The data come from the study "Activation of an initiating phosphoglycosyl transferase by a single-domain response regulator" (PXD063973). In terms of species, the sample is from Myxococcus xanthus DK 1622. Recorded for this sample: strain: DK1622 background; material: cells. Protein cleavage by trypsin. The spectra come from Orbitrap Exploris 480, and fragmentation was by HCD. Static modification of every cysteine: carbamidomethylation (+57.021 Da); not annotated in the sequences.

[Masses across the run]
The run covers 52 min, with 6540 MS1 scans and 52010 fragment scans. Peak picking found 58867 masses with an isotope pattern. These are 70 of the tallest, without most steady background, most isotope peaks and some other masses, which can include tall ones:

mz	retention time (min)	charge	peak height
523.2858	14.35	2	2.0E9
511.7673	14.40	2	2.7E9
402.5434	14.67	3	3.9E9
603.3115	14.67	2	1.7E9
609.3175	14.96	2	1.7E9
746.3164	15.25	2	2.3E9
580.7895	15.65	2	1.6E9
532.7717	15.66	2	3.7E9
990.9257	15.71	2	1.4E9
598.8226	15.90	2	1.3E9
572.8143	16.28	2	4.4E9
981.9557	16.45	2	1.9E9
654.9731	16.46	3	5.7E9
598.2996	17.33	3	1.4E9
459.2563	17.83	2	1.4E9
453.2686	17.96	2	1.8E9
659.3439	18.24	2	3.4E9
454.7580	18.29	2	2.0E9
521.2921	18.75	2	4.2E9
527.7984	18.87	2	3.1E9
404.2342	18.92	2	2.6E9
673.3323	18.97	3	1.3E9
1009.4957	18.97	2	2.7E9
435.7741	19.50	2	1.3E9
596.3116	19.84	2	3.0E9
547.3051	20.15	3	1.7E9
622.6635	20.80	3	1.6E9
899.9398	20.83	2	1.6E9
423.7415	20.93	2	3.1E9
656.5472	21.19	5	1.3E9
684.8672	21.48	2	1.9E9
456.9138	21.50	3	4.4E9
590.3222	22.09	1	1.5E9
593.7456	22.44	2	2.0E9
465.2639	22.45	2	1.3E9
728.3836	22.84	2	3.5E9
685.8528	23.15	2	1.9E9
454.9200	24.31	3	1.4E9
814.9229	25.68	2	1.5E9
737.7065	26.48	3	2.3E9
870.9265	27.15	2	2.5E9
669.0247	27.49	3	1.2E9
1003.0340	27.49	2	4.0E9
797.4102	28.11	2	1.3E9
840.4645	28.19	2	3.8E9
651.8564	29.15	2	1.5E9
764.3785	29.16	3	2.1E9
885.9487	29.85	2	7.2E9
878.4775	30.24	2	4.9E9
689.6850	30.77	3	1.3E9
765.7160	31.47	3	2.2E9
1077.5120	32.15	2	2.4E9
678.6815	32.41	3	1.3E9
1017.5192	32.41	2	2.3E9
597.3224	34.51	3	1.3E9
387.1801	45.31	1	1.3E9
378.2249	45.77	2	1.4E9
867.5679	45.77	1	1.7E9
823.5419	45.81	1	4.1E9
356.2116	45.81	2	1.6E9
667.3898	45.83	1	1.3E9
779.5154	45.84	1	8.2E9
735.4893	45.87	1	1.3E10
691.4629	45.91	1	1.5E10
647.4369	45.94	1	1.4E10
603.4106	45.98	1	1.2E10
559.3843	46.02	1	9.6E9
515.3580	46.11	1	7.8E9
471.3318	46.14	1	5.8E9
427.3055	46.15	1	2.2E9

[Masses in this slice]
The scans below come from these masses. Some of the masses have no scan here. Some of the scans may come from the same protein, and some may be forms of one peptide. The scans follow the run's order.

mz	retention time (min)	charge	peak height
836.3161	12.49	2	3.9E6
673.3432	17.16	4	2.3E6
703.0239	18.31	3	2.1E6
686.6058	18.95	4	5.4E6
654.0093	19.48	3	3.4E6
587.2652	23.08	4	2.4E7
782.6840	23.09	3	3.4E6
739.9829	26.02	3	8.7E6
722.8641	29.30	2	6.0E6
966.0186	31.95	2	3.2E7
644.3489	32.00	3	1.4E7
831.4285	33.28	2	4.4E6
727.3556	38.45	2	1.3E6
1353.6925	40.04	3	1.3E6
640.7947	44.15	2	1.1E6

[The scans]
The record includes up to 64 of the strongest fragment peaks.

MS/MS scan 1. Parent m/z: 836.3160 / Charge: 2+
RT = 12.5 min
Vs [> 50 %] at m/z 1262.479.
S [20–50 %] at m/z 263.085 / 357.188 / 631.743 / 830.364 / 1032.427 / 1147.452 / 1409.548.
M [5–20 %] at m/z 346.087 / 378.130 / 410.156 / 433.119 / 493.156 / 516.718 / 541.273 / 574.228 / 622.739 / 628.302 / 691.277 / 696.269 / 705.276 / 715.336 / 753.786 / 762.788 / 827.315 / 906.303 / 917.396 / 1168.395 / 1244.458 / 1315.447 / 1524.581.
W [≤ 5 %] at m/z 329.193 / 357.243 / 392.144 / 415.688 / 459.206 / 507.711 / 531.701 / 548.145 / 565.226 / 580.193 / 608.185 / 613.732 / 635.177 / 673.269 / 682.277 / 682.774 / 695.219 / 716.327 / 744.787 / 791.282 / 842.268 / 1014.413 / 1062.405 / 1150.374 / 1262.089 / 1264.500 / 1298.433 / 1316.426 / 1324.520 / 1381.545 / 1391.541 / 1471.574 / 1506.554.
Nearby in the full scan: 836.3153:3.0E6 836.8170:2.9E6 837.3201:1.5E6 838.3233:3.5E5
Interpreted peaks:
  1262.479 b12
  263.085 y2
  1409.548 b13
  631.743 b12^2+
  357.188 b3
  830.364 b8
  1147.452 b11
  1032.427 b10
  917.396 b9
  762.788 b14^2+
  1524.581 b14
  715.336 b7
  705.276 b13^2+
  622.739 b12-18^2+
  378.130 internal DDF
  628.302 b6
  574.228 b11^2+
  410.156 y3
  516.718 b10^2+
  541.273 b5
  1315.447 y12
  1244.458 b12-18
  493.156 internal DDDF
  346.087 internal DDD
  433.119 internal DSDD
  827.315 prec-18^2+
  696.269 b13-18^2+
  753.786 b14-18^2+
  1381.545 a13
  459.206 b9^2+
  565.226 b11-18^2+
  507.711 b10-18^2+
  1391.541 b13-18
  329.193 a3
  1506.554 b14-18
  1014.413 b10-18
  415.688 b8^2+
  392.144 y3-18
  842.268 y7
Candidate sequences:
#1 AERPSSSDSDDDFDE (prob. 0.99)

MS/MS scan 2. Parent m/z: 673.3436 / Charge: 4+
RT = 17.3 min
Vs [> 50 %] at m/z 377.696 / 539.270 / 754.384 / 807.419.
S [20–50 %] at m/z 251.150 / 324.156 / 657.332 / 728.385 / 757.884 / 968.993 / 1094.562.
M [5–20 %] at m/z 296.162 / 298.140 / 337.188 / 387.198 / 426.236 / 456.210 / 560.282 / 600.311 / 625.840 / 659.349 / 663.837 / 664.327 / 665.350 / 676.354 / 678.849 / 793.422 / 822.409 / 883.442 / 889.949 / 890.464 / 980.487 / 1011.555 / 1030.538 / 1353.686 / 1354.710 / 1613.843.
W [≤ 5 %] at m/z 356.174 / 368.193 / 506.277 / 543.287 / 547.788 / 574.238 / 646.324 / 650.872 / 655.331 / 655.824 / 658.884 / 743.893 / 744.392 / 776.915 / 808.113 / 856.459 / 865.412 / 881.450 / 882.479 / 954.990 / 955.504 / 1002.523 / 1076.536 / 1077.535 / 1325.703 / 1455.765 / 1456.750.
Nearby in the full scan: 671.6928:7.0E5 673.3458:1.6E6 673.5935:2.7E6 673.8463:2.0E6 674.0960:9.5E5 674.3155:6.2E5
Interpreted peaks:
  377.696 y8^2+
  807.419 b16^2+
  754.384 y8
  539.270 y11^2+
  324.156 internal PPE
  757.884 b15^2+
  657.332 y7
  968.993 b19^2+
  664.327 b7-17
  387.198 y3
  600.311 y6
  1613.843 b16
  980.487 y10
  426.236 internal PEAK
  298.140 internal APE
  676.354 b14^2+
  456.210 b5
  1077.535 y11
  368.193 internal PGGGV
  543.287 y5
  865.412 y9-18
Candidate sequences:
#1 SAPEAKPSSARPTAYVPPEPGGGVPDR (prob. 0.90)

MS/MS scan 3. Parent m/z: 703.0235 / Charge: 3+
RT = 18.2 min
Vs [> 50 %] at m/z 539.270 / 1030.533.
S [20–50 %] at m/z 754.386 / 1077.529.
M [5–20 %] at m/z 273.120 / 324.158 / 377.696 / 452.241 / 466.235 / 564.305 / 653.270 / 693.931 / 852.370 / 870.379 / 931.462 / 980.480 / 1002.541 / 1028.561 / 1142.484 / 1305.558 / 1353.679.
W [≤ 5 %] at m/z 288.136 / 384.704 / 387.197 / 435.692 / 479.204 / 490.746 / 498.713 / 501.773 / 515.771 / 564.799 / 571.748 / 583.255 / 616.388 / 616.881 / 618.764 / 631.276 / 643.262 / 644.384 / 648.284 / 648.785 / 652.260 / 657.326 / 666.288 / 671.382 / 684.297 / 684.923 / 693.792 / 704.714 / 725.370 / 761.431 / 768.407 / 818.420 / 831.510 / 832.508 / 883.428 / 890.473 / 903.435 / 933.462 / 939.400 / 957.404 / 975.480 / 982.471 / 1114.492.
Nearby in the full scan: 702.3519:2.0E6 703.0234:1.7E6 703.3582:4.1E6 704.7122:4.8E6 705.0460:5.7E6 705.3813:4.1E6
Relative to scan 2, this peptide measures about 583.30 Da lighter. Shared peaks include scan 2's y3, y7, y8, y8^2+, y10, y11 and y11^2+. Shifted by that mass, divided by the ion's charge: scan 2's b14^2+ to 384.704 (b8^2+ here), b15^2+ to 466.235 (b9^2+ here), b16 to 1030.533 (b10 here), b16^2+ to 515.771 (b10^2+ here).
Interpreted peaks:
  539.270 y11^2+
  1030.533 b10
  754.386 y8
  1077.529 y11
  1002.541 a10
  980.480 y10
  931.462 b9
  377.696 y8^2+
  324.158 internal PPE
  466.235 b9^2+
  273.120 y2-17
  1353.679 b13
  515.771 b10^2+
  768.407 b8
  387.197 y3
  883.428 y9
  657.326 y7
  384.704 b8^2+
  490.746 y10^2+
Candidate sequences:
#1 PSSARPTAYVPPEPGGGVPDR (prob. 0.90)

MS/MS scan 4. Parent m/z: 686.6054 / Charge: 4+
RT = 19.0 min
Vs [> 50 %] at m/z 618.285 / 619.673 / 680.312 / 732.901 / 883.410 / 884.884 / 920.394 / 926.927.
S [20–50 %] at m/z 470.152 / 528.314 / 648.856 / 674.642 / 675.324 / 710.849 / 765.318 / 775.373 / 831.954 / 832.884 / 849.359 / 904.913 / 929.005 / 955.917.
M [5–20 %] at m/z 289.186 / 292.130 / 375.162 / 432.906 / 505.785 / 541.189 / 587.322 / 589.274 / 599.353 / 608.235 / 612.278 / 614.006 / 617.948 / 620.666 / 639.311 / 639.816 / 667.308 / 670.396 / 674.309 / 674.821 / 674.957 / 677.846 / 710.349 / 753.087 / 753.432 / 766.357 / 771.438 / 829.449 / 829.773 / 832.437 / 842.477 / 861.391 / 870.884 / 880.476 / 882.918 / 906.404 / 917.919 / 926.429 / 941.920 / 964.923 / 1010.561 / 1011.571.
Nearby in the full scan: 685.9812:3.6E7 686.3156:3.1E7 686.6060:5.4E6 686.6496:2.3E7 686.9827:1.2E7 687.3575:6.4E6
Interpreted peaks:
  732.901 y14^2+
  619.673 y18^3+
  929.005 y18^2+
  648.856 y12^2+
  470.152 b4-18
  831.954 y16^2+
  432.906 y12^3+
  587.322 y17^3+
  880.476 y17^2+
  541.189 b5-18
Candidate sequences:
#1 EENDALSKPPPTPAPALGREPVSQSR (prob. 0.60)

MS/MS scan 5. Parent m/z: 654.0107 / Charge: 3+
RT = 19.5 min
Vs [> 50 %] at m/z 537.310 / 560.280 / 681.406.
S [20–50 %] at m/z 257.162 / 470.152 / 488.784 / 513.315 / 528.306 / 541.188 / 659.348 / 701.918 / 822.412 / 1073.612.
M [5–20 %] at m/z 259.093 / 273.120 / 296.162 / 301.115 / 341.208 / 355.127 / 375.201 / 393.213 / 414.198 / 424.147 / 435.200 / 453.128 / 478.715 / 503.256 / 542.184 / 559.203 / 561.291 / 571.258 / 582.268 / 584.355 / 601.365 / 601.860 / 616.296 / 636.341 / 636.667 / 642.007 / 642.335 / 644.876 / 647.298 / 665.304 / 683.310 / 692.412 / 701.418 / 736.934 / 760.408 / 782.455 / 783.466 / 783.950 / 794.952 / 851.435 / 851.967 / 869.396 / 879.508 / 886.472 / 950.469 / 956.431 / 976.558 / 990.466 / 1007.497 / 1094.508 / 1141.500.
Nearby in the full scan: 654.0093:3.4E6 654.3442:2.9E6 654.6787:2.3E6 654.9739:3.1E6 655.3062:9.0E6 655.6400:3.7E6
Interpreted peaks:
  537.310 y11^2+
  681.406 y7
  1073.612 y11
  513.315 y5
  470.152 b4-18
  488.784 y10^2+
  541.188 b5-18
  257.162 y5^2+
  701.918 y14^2+ M+1
  528.306 y11-18^2+
  701.418 y14^2+
  644.876 y13^2+
  879.508 y9
  341.208 y7^2+
  355.127 b3-18
  259.093 b2
  869.396 b8-18
  976.558 y10
  736.934 y15^2+
  301.115 internal NDA
  601.365 y12^2+
  584.355 y6
  782.455 y8
  559.203 b5
  414.198 internal NDAL
  435.200 b8-18^2+
  393.213 internal PPPT
  692.412 y14-18^2+
  296.162 internal PPT
Candidate sequences:
#1 EENDALSKPPPTPAPALGR (prob. 0.99)
Likely co-fragmented peptide: NAHSATTWSGQYVGGAEAR, 3+, precursor 654.97. Ions: y3 375.201, y5 503.256, y6 560.280, b6 582.268, y7 659.348, b7 683.310, y8 822.412, y9 950.469, b9 956.431, y10 1007.497, b11 1141.500

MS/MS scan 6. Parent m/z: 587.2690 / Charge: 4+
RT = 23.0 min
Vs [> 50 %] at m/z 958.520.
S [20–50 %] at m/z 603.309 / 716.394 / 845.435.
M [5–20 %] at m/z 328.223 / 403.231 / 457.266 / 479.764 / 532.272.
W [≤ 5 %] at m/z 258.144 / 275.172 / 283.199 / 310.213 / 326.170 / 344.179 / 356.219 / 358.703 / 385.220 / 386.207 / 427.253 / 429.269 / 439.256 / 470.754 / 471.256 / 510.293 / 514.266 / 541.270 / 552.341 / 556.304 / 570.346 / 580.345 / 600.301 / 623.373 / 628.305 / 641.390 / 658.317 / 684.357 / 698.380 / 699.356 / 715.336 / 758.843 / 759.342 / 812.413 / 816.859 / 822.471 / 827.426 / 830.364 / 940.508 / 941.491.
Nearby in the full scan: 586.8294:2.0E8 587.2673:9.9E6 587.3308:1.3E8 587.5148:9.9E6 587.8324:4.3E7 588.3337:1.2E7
Relative to scan 1, the neutral mass is about 674.43 Da heavier. The peaks in common include that scan's b5, b6, b7 and b8.
Interpreted peaks:
  403.231 y7-17^2+
  759.342 y13^2+ M+1
  715.336 b7
  758.843 y13^2+
  628.305 b6
  541.270 b5
  830.364 b8
  822.471 y7
  600.301 y10^2+
  580.345 y5
Candidate sequences:
#1 AERPSSSDSDDDFDELFGTKK (prob. 0.90)
Likely co-fragmented peptide: TILELAEQQK, 2+, precursor 586.83. Ions: y2 275.172, b3 328.223, b4 457.266, y4 532.272, b5 570.346, y5 603.309, b6 641.390, y6 716.394, y7 845.435, y8 958.520

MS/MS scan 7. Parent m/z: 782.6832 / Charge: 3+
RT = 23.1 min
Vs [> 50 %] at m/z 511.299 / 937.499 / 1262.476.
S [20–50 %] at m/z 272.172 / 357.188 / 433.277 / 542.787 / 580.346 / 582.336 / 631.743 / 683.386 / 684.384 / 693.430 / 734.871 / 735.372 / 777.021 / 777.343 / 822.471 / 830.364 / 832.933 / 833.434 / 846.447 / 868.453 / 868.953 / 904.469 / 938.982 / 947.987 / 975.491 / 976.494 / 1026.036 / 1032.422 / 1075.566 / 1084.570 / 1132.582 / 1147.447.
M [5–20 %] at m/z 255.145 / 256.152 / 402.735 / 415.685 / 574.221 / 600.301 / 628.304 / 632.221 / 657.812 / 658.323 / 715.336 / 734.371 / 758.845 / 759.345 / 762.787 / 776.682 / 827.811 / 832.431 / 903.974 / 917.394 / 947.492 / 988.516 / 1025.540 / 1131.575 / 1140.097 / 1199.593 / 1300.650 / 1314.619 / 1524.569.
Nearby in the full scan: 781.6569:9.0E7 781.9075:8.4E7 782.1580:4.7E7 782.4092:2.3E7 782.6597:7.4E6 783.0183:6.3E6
The same neutral mass as scan 6, at another charge and at about the same time. Recurring here: scan 6's b6, b7, b8, y5, y7, y10^2+ and y13^2+.
Interpreted peaks:
  1262.476 b12
  937.499 y8
  830.364 b8
  580.346 y5
  433.277 y4
  357.188 b3
  777.021 prec-18^3+ M+1
  693.430 y6
  1084.570 y9
  822.471 y7
  1032.422 b10
  542.787 y9^2+
  631.743 b12^2+
  1147.447 b11
  776.682 prec-18^3+
  715.336 b7
  657.812 y11^2+
  600.301 y10^2+
  1199.593 y10
  762.787 b14^2+
  628.304 b6
  759.345 y13^2+ M+1
  917.394 b9
  758.845 y13^2+
  1314.619 y11
  415.685 b8^2+
  402.735 y7-18^2+
  1524.569 b14
Candidate sequences:
#1 AERPSSSDSDDDFDELFGTKK (prob. 0.99)
Likely co-fragmented peptide: GQGPETTIVHHAAPAPVAASVGVEYTAPAAPR, 4+, precursor 781.41. Ions: y2 272.172, y5 511.299, y6 582.336, y7 683.386, y8 846.447, y9 975.491, y11 1131.575

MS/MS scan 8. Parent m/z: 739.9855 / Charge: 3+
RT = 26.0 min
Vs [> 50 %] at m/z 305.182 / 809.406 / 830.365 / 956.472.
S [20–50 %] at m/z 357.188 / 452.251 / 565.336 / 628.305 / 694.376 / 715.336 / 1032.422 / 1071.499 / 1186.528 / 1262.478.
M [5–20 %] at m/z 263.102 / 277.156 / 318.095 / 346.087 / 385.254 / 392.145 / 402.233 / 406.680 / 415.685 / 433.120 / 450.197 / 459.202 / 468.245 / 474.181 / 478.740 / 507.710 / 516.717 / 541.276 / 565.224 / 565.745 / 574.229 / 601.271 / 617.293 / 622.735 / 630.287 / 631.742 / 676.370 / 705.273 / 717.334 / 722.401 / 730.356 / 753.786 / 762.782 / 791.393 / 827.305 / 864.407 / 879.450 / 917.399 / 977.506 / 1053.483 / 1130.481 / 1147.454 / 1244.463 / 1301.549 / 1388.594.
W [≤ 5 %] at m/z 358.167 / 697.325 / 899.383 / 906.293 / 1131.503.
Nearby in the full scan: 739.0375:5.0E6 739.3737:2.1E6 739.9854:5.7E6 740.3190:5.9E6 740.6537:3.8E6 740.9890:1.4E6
Relative to scan 7, the neutral mass is about 128.09 Da lighter. Shared peaks include scan 7's b8, b8^2+, b9, b10, b11, b12, b12^2+ and b14^2+. Moved by the same mass: that scan's y4 to 305.182 (y3 here), y5 to 452.251 (y4 here), y6 to 565.336 (y5 here), y7 to 694.376 (y6 here), y8 to 809.406 (y7 here).
Interpreted peaks:
  809.406 y7
  830.365 b8
  956.472 y8
  305.182 y3
  452.251 y4
  1262.478 b12
  1071.499 y9
  357.188 b3
  694.376 y6
  1186.528 y10
  565.336 y5
  715.336 b7
  628.305 b6
  1032.422 b10
  459.202 b9^2+
  917.399 b9
  631.742 b12^2+
  415.685 b8^2+
  1147.454 b11
  1301.549 y11
  541.276 b5
  574.229 b11^2+
  516.717 b10^2+
  622.735 b12-18^2+
  1244.463 b12-18
  318.095 internal DSD
  705.273 b13^2+
  507.710 b10-18^2+
  433.120 internal DSDD
  478.740 y8^2+
  827.305 b15^2+
  762.782 b14^2+
  263.102 internal DF
  346.087 internal DDD
  450.197 b9-18^2+
  565.224 b11-18^2+
  676.370 y6-18
  406.680 b8-18^2+
  791.393 y7-18
  1388.594 y12
  474.181 internal PSSSD
  392.145 internal FDE
  1053.483 y9-18
  753.786 b14-18^2+
  899.383 b9-18
  697.325 b7-18
Candidate sequences:
#1 AERPSSSDSDDDFDELFGTK (prob. 0.99)

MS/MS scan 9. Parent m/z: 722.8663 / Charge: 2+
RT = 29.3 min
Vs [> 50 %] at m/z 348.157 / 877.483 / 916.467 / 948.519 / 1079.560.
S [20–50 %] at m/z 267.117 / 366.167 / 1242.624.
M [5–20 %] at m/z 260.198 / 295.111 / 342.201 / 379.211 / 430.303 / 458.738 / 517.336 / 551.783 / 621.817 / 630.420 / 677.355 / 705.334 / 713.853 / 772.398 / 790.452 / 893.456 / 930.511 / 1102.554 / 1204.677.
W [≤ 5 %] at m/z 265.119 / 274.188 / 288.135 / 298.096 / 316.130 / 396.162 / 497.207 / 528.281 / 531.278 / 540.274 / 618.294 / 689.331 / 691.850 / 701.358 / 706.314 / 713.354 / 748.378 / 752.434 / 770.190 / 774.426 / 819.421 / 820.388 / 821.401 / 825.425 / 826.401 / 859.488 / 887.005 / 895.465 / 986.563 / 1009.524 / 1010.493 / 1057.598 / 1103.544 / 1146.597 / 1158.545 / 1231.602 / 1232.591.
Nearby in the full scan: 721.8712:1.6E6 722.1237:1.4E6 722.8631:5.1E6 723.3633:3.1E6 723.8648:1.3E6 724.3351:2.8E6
Interpreted peaks:
  948.519 y9
  877.483 y8
  1079.560 y10
  348.157 b3-18
  1242.624 y11
  267.117 internal YM-28
  366.167 b3
  790.452 y7
  517.336 y5
  295.111 internal YM
  430.303 y4
  630.420 y6
  260.198 y2
  713.853 prec-18^2+
  930.511 y9-18
  621.817 y11^2+
  265.119 internal TY
  396.162 internal TYM
  531.278 y10-18^2+
  497.207 b4
Candidate sequences:
#1 TTYMASCISGLIK (prob. 0.90)

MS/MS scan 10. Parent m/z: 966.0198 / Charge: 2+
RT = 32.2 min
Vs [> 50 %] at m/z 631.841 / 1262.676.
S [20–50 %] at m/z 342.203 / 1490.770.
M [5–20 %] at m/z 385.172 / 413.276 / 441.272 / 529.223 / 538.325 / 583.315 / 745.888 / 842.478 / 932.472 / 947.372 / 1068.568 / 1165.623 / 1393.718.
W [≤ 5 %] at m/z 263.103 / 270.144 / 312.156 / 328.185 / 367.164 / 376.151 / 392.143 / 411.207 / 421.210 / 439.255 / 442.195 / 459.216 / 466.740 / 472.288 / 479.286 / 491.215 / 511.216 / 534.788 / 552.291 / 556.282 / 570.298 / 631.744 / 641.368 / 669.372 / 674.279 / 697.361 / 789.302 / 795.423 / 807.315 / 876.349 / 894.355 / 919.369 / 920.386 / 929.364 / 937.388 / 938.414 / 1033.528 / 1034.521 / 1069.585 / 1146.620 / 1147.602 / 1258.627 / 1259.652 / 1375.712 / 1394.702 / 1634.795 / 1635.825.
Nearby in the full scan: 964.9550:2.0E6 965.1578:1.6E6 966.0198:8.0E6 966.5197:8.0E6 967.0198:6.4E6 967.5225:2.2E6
Interpreted peaks:
  631.841 y12^2+
  1262.676 y12
  1490.770 y14
  342.203 b3
  1165.623 y11
  583.315 y11^2+
  413.276 a4
  441.272 b4
  745.888 y14^2+
  842.478 y8
  1068.568 y10
  1393.718 y13
  538.325 b5
  669.372 b6
  534.788 y10^2+
  328.185 internal LDV
  795.423 y15^2+
  312.156 internal DVP
  421.210 internal PPPE
  472.288 y4
  641.368 a6
  697.361 y13^2+
  1375.712 y13-18
Candidate sequences:
#1 LLDVPMPPPEPVSSPSLR (prob. 0.90)

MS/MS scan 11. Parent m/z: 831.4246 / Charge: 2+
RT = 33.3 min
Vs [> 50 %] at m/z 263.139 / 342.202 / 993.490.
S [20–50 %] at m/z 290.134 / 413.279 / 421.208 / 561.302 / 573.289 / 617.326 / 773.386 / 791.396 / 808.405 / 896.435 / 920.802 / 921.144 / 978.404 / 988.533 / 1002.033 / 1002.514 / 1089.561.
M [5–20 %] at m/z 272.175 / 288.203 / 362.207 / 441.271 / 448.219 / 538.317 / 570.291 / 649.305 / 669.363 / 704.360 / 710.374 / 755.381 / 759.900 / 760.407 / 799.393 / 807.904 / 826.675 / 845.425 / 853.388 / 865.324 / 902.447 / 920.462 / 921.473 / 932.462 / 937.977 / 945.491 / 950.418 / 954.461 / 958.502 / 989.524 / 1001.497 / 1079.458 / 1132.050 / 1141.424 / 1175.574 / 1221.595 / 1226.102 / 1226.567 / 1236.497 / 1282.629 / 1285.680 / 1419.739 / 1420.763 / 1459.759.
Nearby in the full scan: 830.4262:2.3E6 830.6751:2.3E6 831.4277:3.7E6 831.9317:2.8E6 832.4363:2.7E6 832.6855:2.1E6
Compared with scan 10, the neutral mass is about 269.19 Da lighter. Shared peaks include scan 10's b3, b4, b5 and b6. Moved by the same mass: that scan's y8 to 573.289 (y6 here), y10 to 799.393 (y8 here), y11 to 896.435 (y9 here), y12 to 993.490 (y10 here), y14 to 1221.595 (y12 here).
Interpreted peaks:
  993.490 y10
  342.202 b3
  421.208 internal PPPE
  617.326 internal PPPEPV
  896.435 y9
  573.289 y6
  1089.561 b10
  290.134 y3
  413.279 a4
  441.271 b4
  1459.759 b14
  669.363 b6
  649.305 internal PMPPPE
  538.317 b5
  1221.595 y12
  1285.680 b12
  799.393 y8
Candidate sequences:
#1 LLDVPMPPPEPVSSPS (prob. 0.99)

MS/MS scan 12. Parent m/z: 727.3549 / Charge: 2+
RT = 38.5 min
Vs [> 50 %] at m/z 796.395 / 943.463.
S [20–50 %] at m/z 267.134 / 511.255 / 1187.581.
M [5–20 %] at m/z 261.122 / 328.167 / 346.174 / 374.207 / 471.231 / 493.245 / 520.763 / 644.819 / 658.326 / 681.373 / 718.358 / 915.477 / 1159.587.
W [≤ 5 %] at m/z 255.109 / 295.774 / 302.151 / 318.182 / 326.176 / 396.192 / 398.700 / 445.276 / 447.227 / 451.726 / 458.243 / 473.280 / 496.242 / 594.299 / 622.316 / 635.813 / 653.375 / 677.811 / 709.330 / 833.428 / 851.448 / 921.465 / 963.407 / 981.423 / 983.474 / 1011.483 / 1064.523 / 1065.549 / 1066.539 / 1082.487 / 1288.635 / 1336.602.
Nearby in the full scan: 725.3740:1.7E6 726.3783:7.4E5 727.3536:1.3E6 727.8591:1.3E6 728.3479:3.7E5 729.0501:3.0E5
Interpreted peaks:
  943.463 b8
  796.395 b7
  267.134 y2
  1187.581 b10
  511.255 y4
  520.763 b9^2+
  346.174 internal PFT
  493.245 y4-18
  471.231 b4
  681.373 b6
  1159.587 a10
  718.358 prec-18^2+
  658.326 y5
  328.167 internal PFT-18
  644.819 b11^2+
  396.192 y3-18
  635.813 b11-18^2+
  653.375 a6
  398.700 b7^2+
  1288.635 b11
  594.299 b10^2+
Candidate sequences:
#1 RQGEPIDFPFTF (prob. 0.90)

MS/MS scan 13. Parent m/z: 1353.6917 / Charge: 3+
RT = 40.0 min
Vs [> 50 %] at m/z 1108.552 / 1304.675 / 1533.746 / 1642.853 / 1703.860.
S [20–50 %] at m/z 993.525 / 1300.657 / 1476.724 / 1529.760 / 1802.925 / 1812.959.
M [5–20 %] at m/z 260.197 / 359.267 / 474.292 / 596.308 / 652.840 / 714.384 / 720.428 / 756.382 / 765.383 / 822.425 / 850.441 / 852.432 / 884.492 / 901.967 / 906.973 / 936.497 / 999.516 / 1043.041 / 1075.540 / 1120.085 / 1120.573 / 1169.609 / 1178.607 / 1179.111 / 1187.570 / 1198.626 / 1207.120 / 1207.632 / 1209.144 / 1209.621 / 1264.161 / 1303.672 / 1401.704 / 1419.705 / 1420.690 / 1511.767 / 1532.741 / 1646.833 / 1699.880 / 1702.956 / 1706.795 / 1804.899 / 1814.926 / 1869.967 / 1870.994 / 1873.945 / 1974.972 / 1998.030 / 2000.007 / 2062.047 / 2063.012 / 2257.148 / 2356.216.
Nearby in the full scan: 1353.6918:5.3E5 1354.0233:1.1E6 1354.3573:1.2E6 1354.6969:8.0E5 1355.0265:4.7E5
Interpreted peaks:
  1533.746 y15 M+1
  1304.675 y12 M+1
  1642.853 b15
  993.525 y9
  1812.959 b17
  1300.657 b12
  1529.760 b14
  474.292 y4
  1401.704 b13
  1120.573 b22-17^2+
  1699.880 b16
  850.441 b16^2+
  2356.216 b23
  1207.632 b24^2+ M+1
  720.428 y6
  260.197 y2
  1120.085 b22-18^2+
  1187.570 b11
  1179.111 b23^2+ M+1
  1998.030 b19
  1532.741 y15
  936.497 y8
  1198.626 b24-17^2+
  1511.767 b14-18
  1043.041 b20^2+
  1169.609 b23-18^2+
  359.267 y3
  1207.120 b24^2+
  2257.148 b22
  999.516 b19^2+
  1303.672 y12
  756.382 b14-18^2+
  906.973 b17^2+
  1178.607 b23^2+
  765.383 b14^2+
  1869.967 b18
Candidate sequences:
#1 SGTLTYEAVHQLTQLGLGQSTAVGIGGDPVNGTDFVDVLK selected as M+1 (prob. 0.90)

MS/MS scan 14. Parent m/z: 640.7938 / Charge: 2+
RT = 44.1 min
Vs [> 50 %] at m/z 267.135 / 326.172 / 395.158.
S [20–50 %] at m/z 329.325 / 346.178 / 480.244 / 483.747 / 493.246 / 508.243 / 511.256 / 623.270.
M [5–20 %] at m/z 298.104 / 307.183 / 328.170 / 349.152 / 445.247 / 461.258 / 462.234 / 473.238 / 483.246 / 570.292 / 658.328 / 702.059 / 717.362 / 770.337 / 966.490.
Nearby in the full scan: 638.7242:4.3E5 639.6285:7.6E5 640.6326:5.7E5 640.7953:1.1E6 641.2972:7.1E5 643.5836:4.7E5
Relative to scan 12, the neutral mass is about 173.12 Da lighter. The peaks in common include scan 12's y2, y4 and y5. Moved by the same mass: that scan's b4 to 298.104 (b3 here), b6 to 508.243 (b5 here), b7 to 623.270 (b6 here), b8 to 770.337 (b7 here).
Interpreted peaks:
  326.172 internal PID
  267.135 y2
  395.158 b4
  493.246 y4-18
  480.244 a5
  511.256 y4
  623.270 b6
  346.178 internal PFT
  508.243 b5
  298.104 b3
  658.328 y5
  473.238 internal PIDF
  770.337 b7
  570.292 internal PIDFP
  717.362 internal PIDFPF
Candidate sequences:
#1 [Gln->pyro-Glu]-QGEPIDFPFTF (prob. 0.99)

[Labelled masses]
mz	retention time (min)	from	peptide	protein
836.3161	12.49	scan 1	AERPSSSDSDDDFDE	agmX
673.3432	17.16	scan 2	SAPEAKPSSARPTAYVPPEPGGGVPDR	agmX
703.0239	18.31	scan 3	PSSARPTAYVPPEPGGGVPDR	agmX
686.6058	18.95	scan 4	EENDALSKPPPTPAPALGREPVSQSR (uncertain)	agmX, if the peptide is right
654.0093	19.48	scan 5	EENDALSKPPPTPAPALGR	agmX
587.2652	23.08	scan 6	AERPSSSDSDDDFDELFGTKK	agmX
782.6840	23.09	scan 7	AERPSSSDSDDDFDELFGTKK	agmX
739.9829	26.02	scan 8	AERPSSSDSDDDFDELFGTK	agmX
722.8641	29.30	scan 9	TTYMASCISGLIK	agmX
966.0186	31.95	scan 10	LLDVPMPPPEPVSSPSLR	agmX
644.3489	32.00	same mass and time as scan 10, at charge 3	LLDVPMPPPEPVSSPSLR	agmX
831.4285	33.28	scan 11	LLDVPMPPPEPVSSPS	agmX
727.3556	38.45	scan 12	RQGEPIDFPFTF	agmX
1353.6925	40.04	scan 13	SGTLTYEAVHQLTQLGLGQSTAVGIGGDPVNGTDFVDVLK selected as M+1	sucD
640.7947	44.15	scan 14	[Gln->pyro-Glu]-QGEPIDFPFTF	agmX

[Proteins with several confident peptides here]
- Scans 1, 2, 3, 5, 6, 7, 8, 9, 10, 11, 12 and 14: 11 peptides of Adventurous gliding motility protein AgmX (agmX, Q1D2V2). These scans cover residues 272-290, 298-315, 536-583, 642-654 and 663-674 of its 674 residues. Scan 4 may belong here too.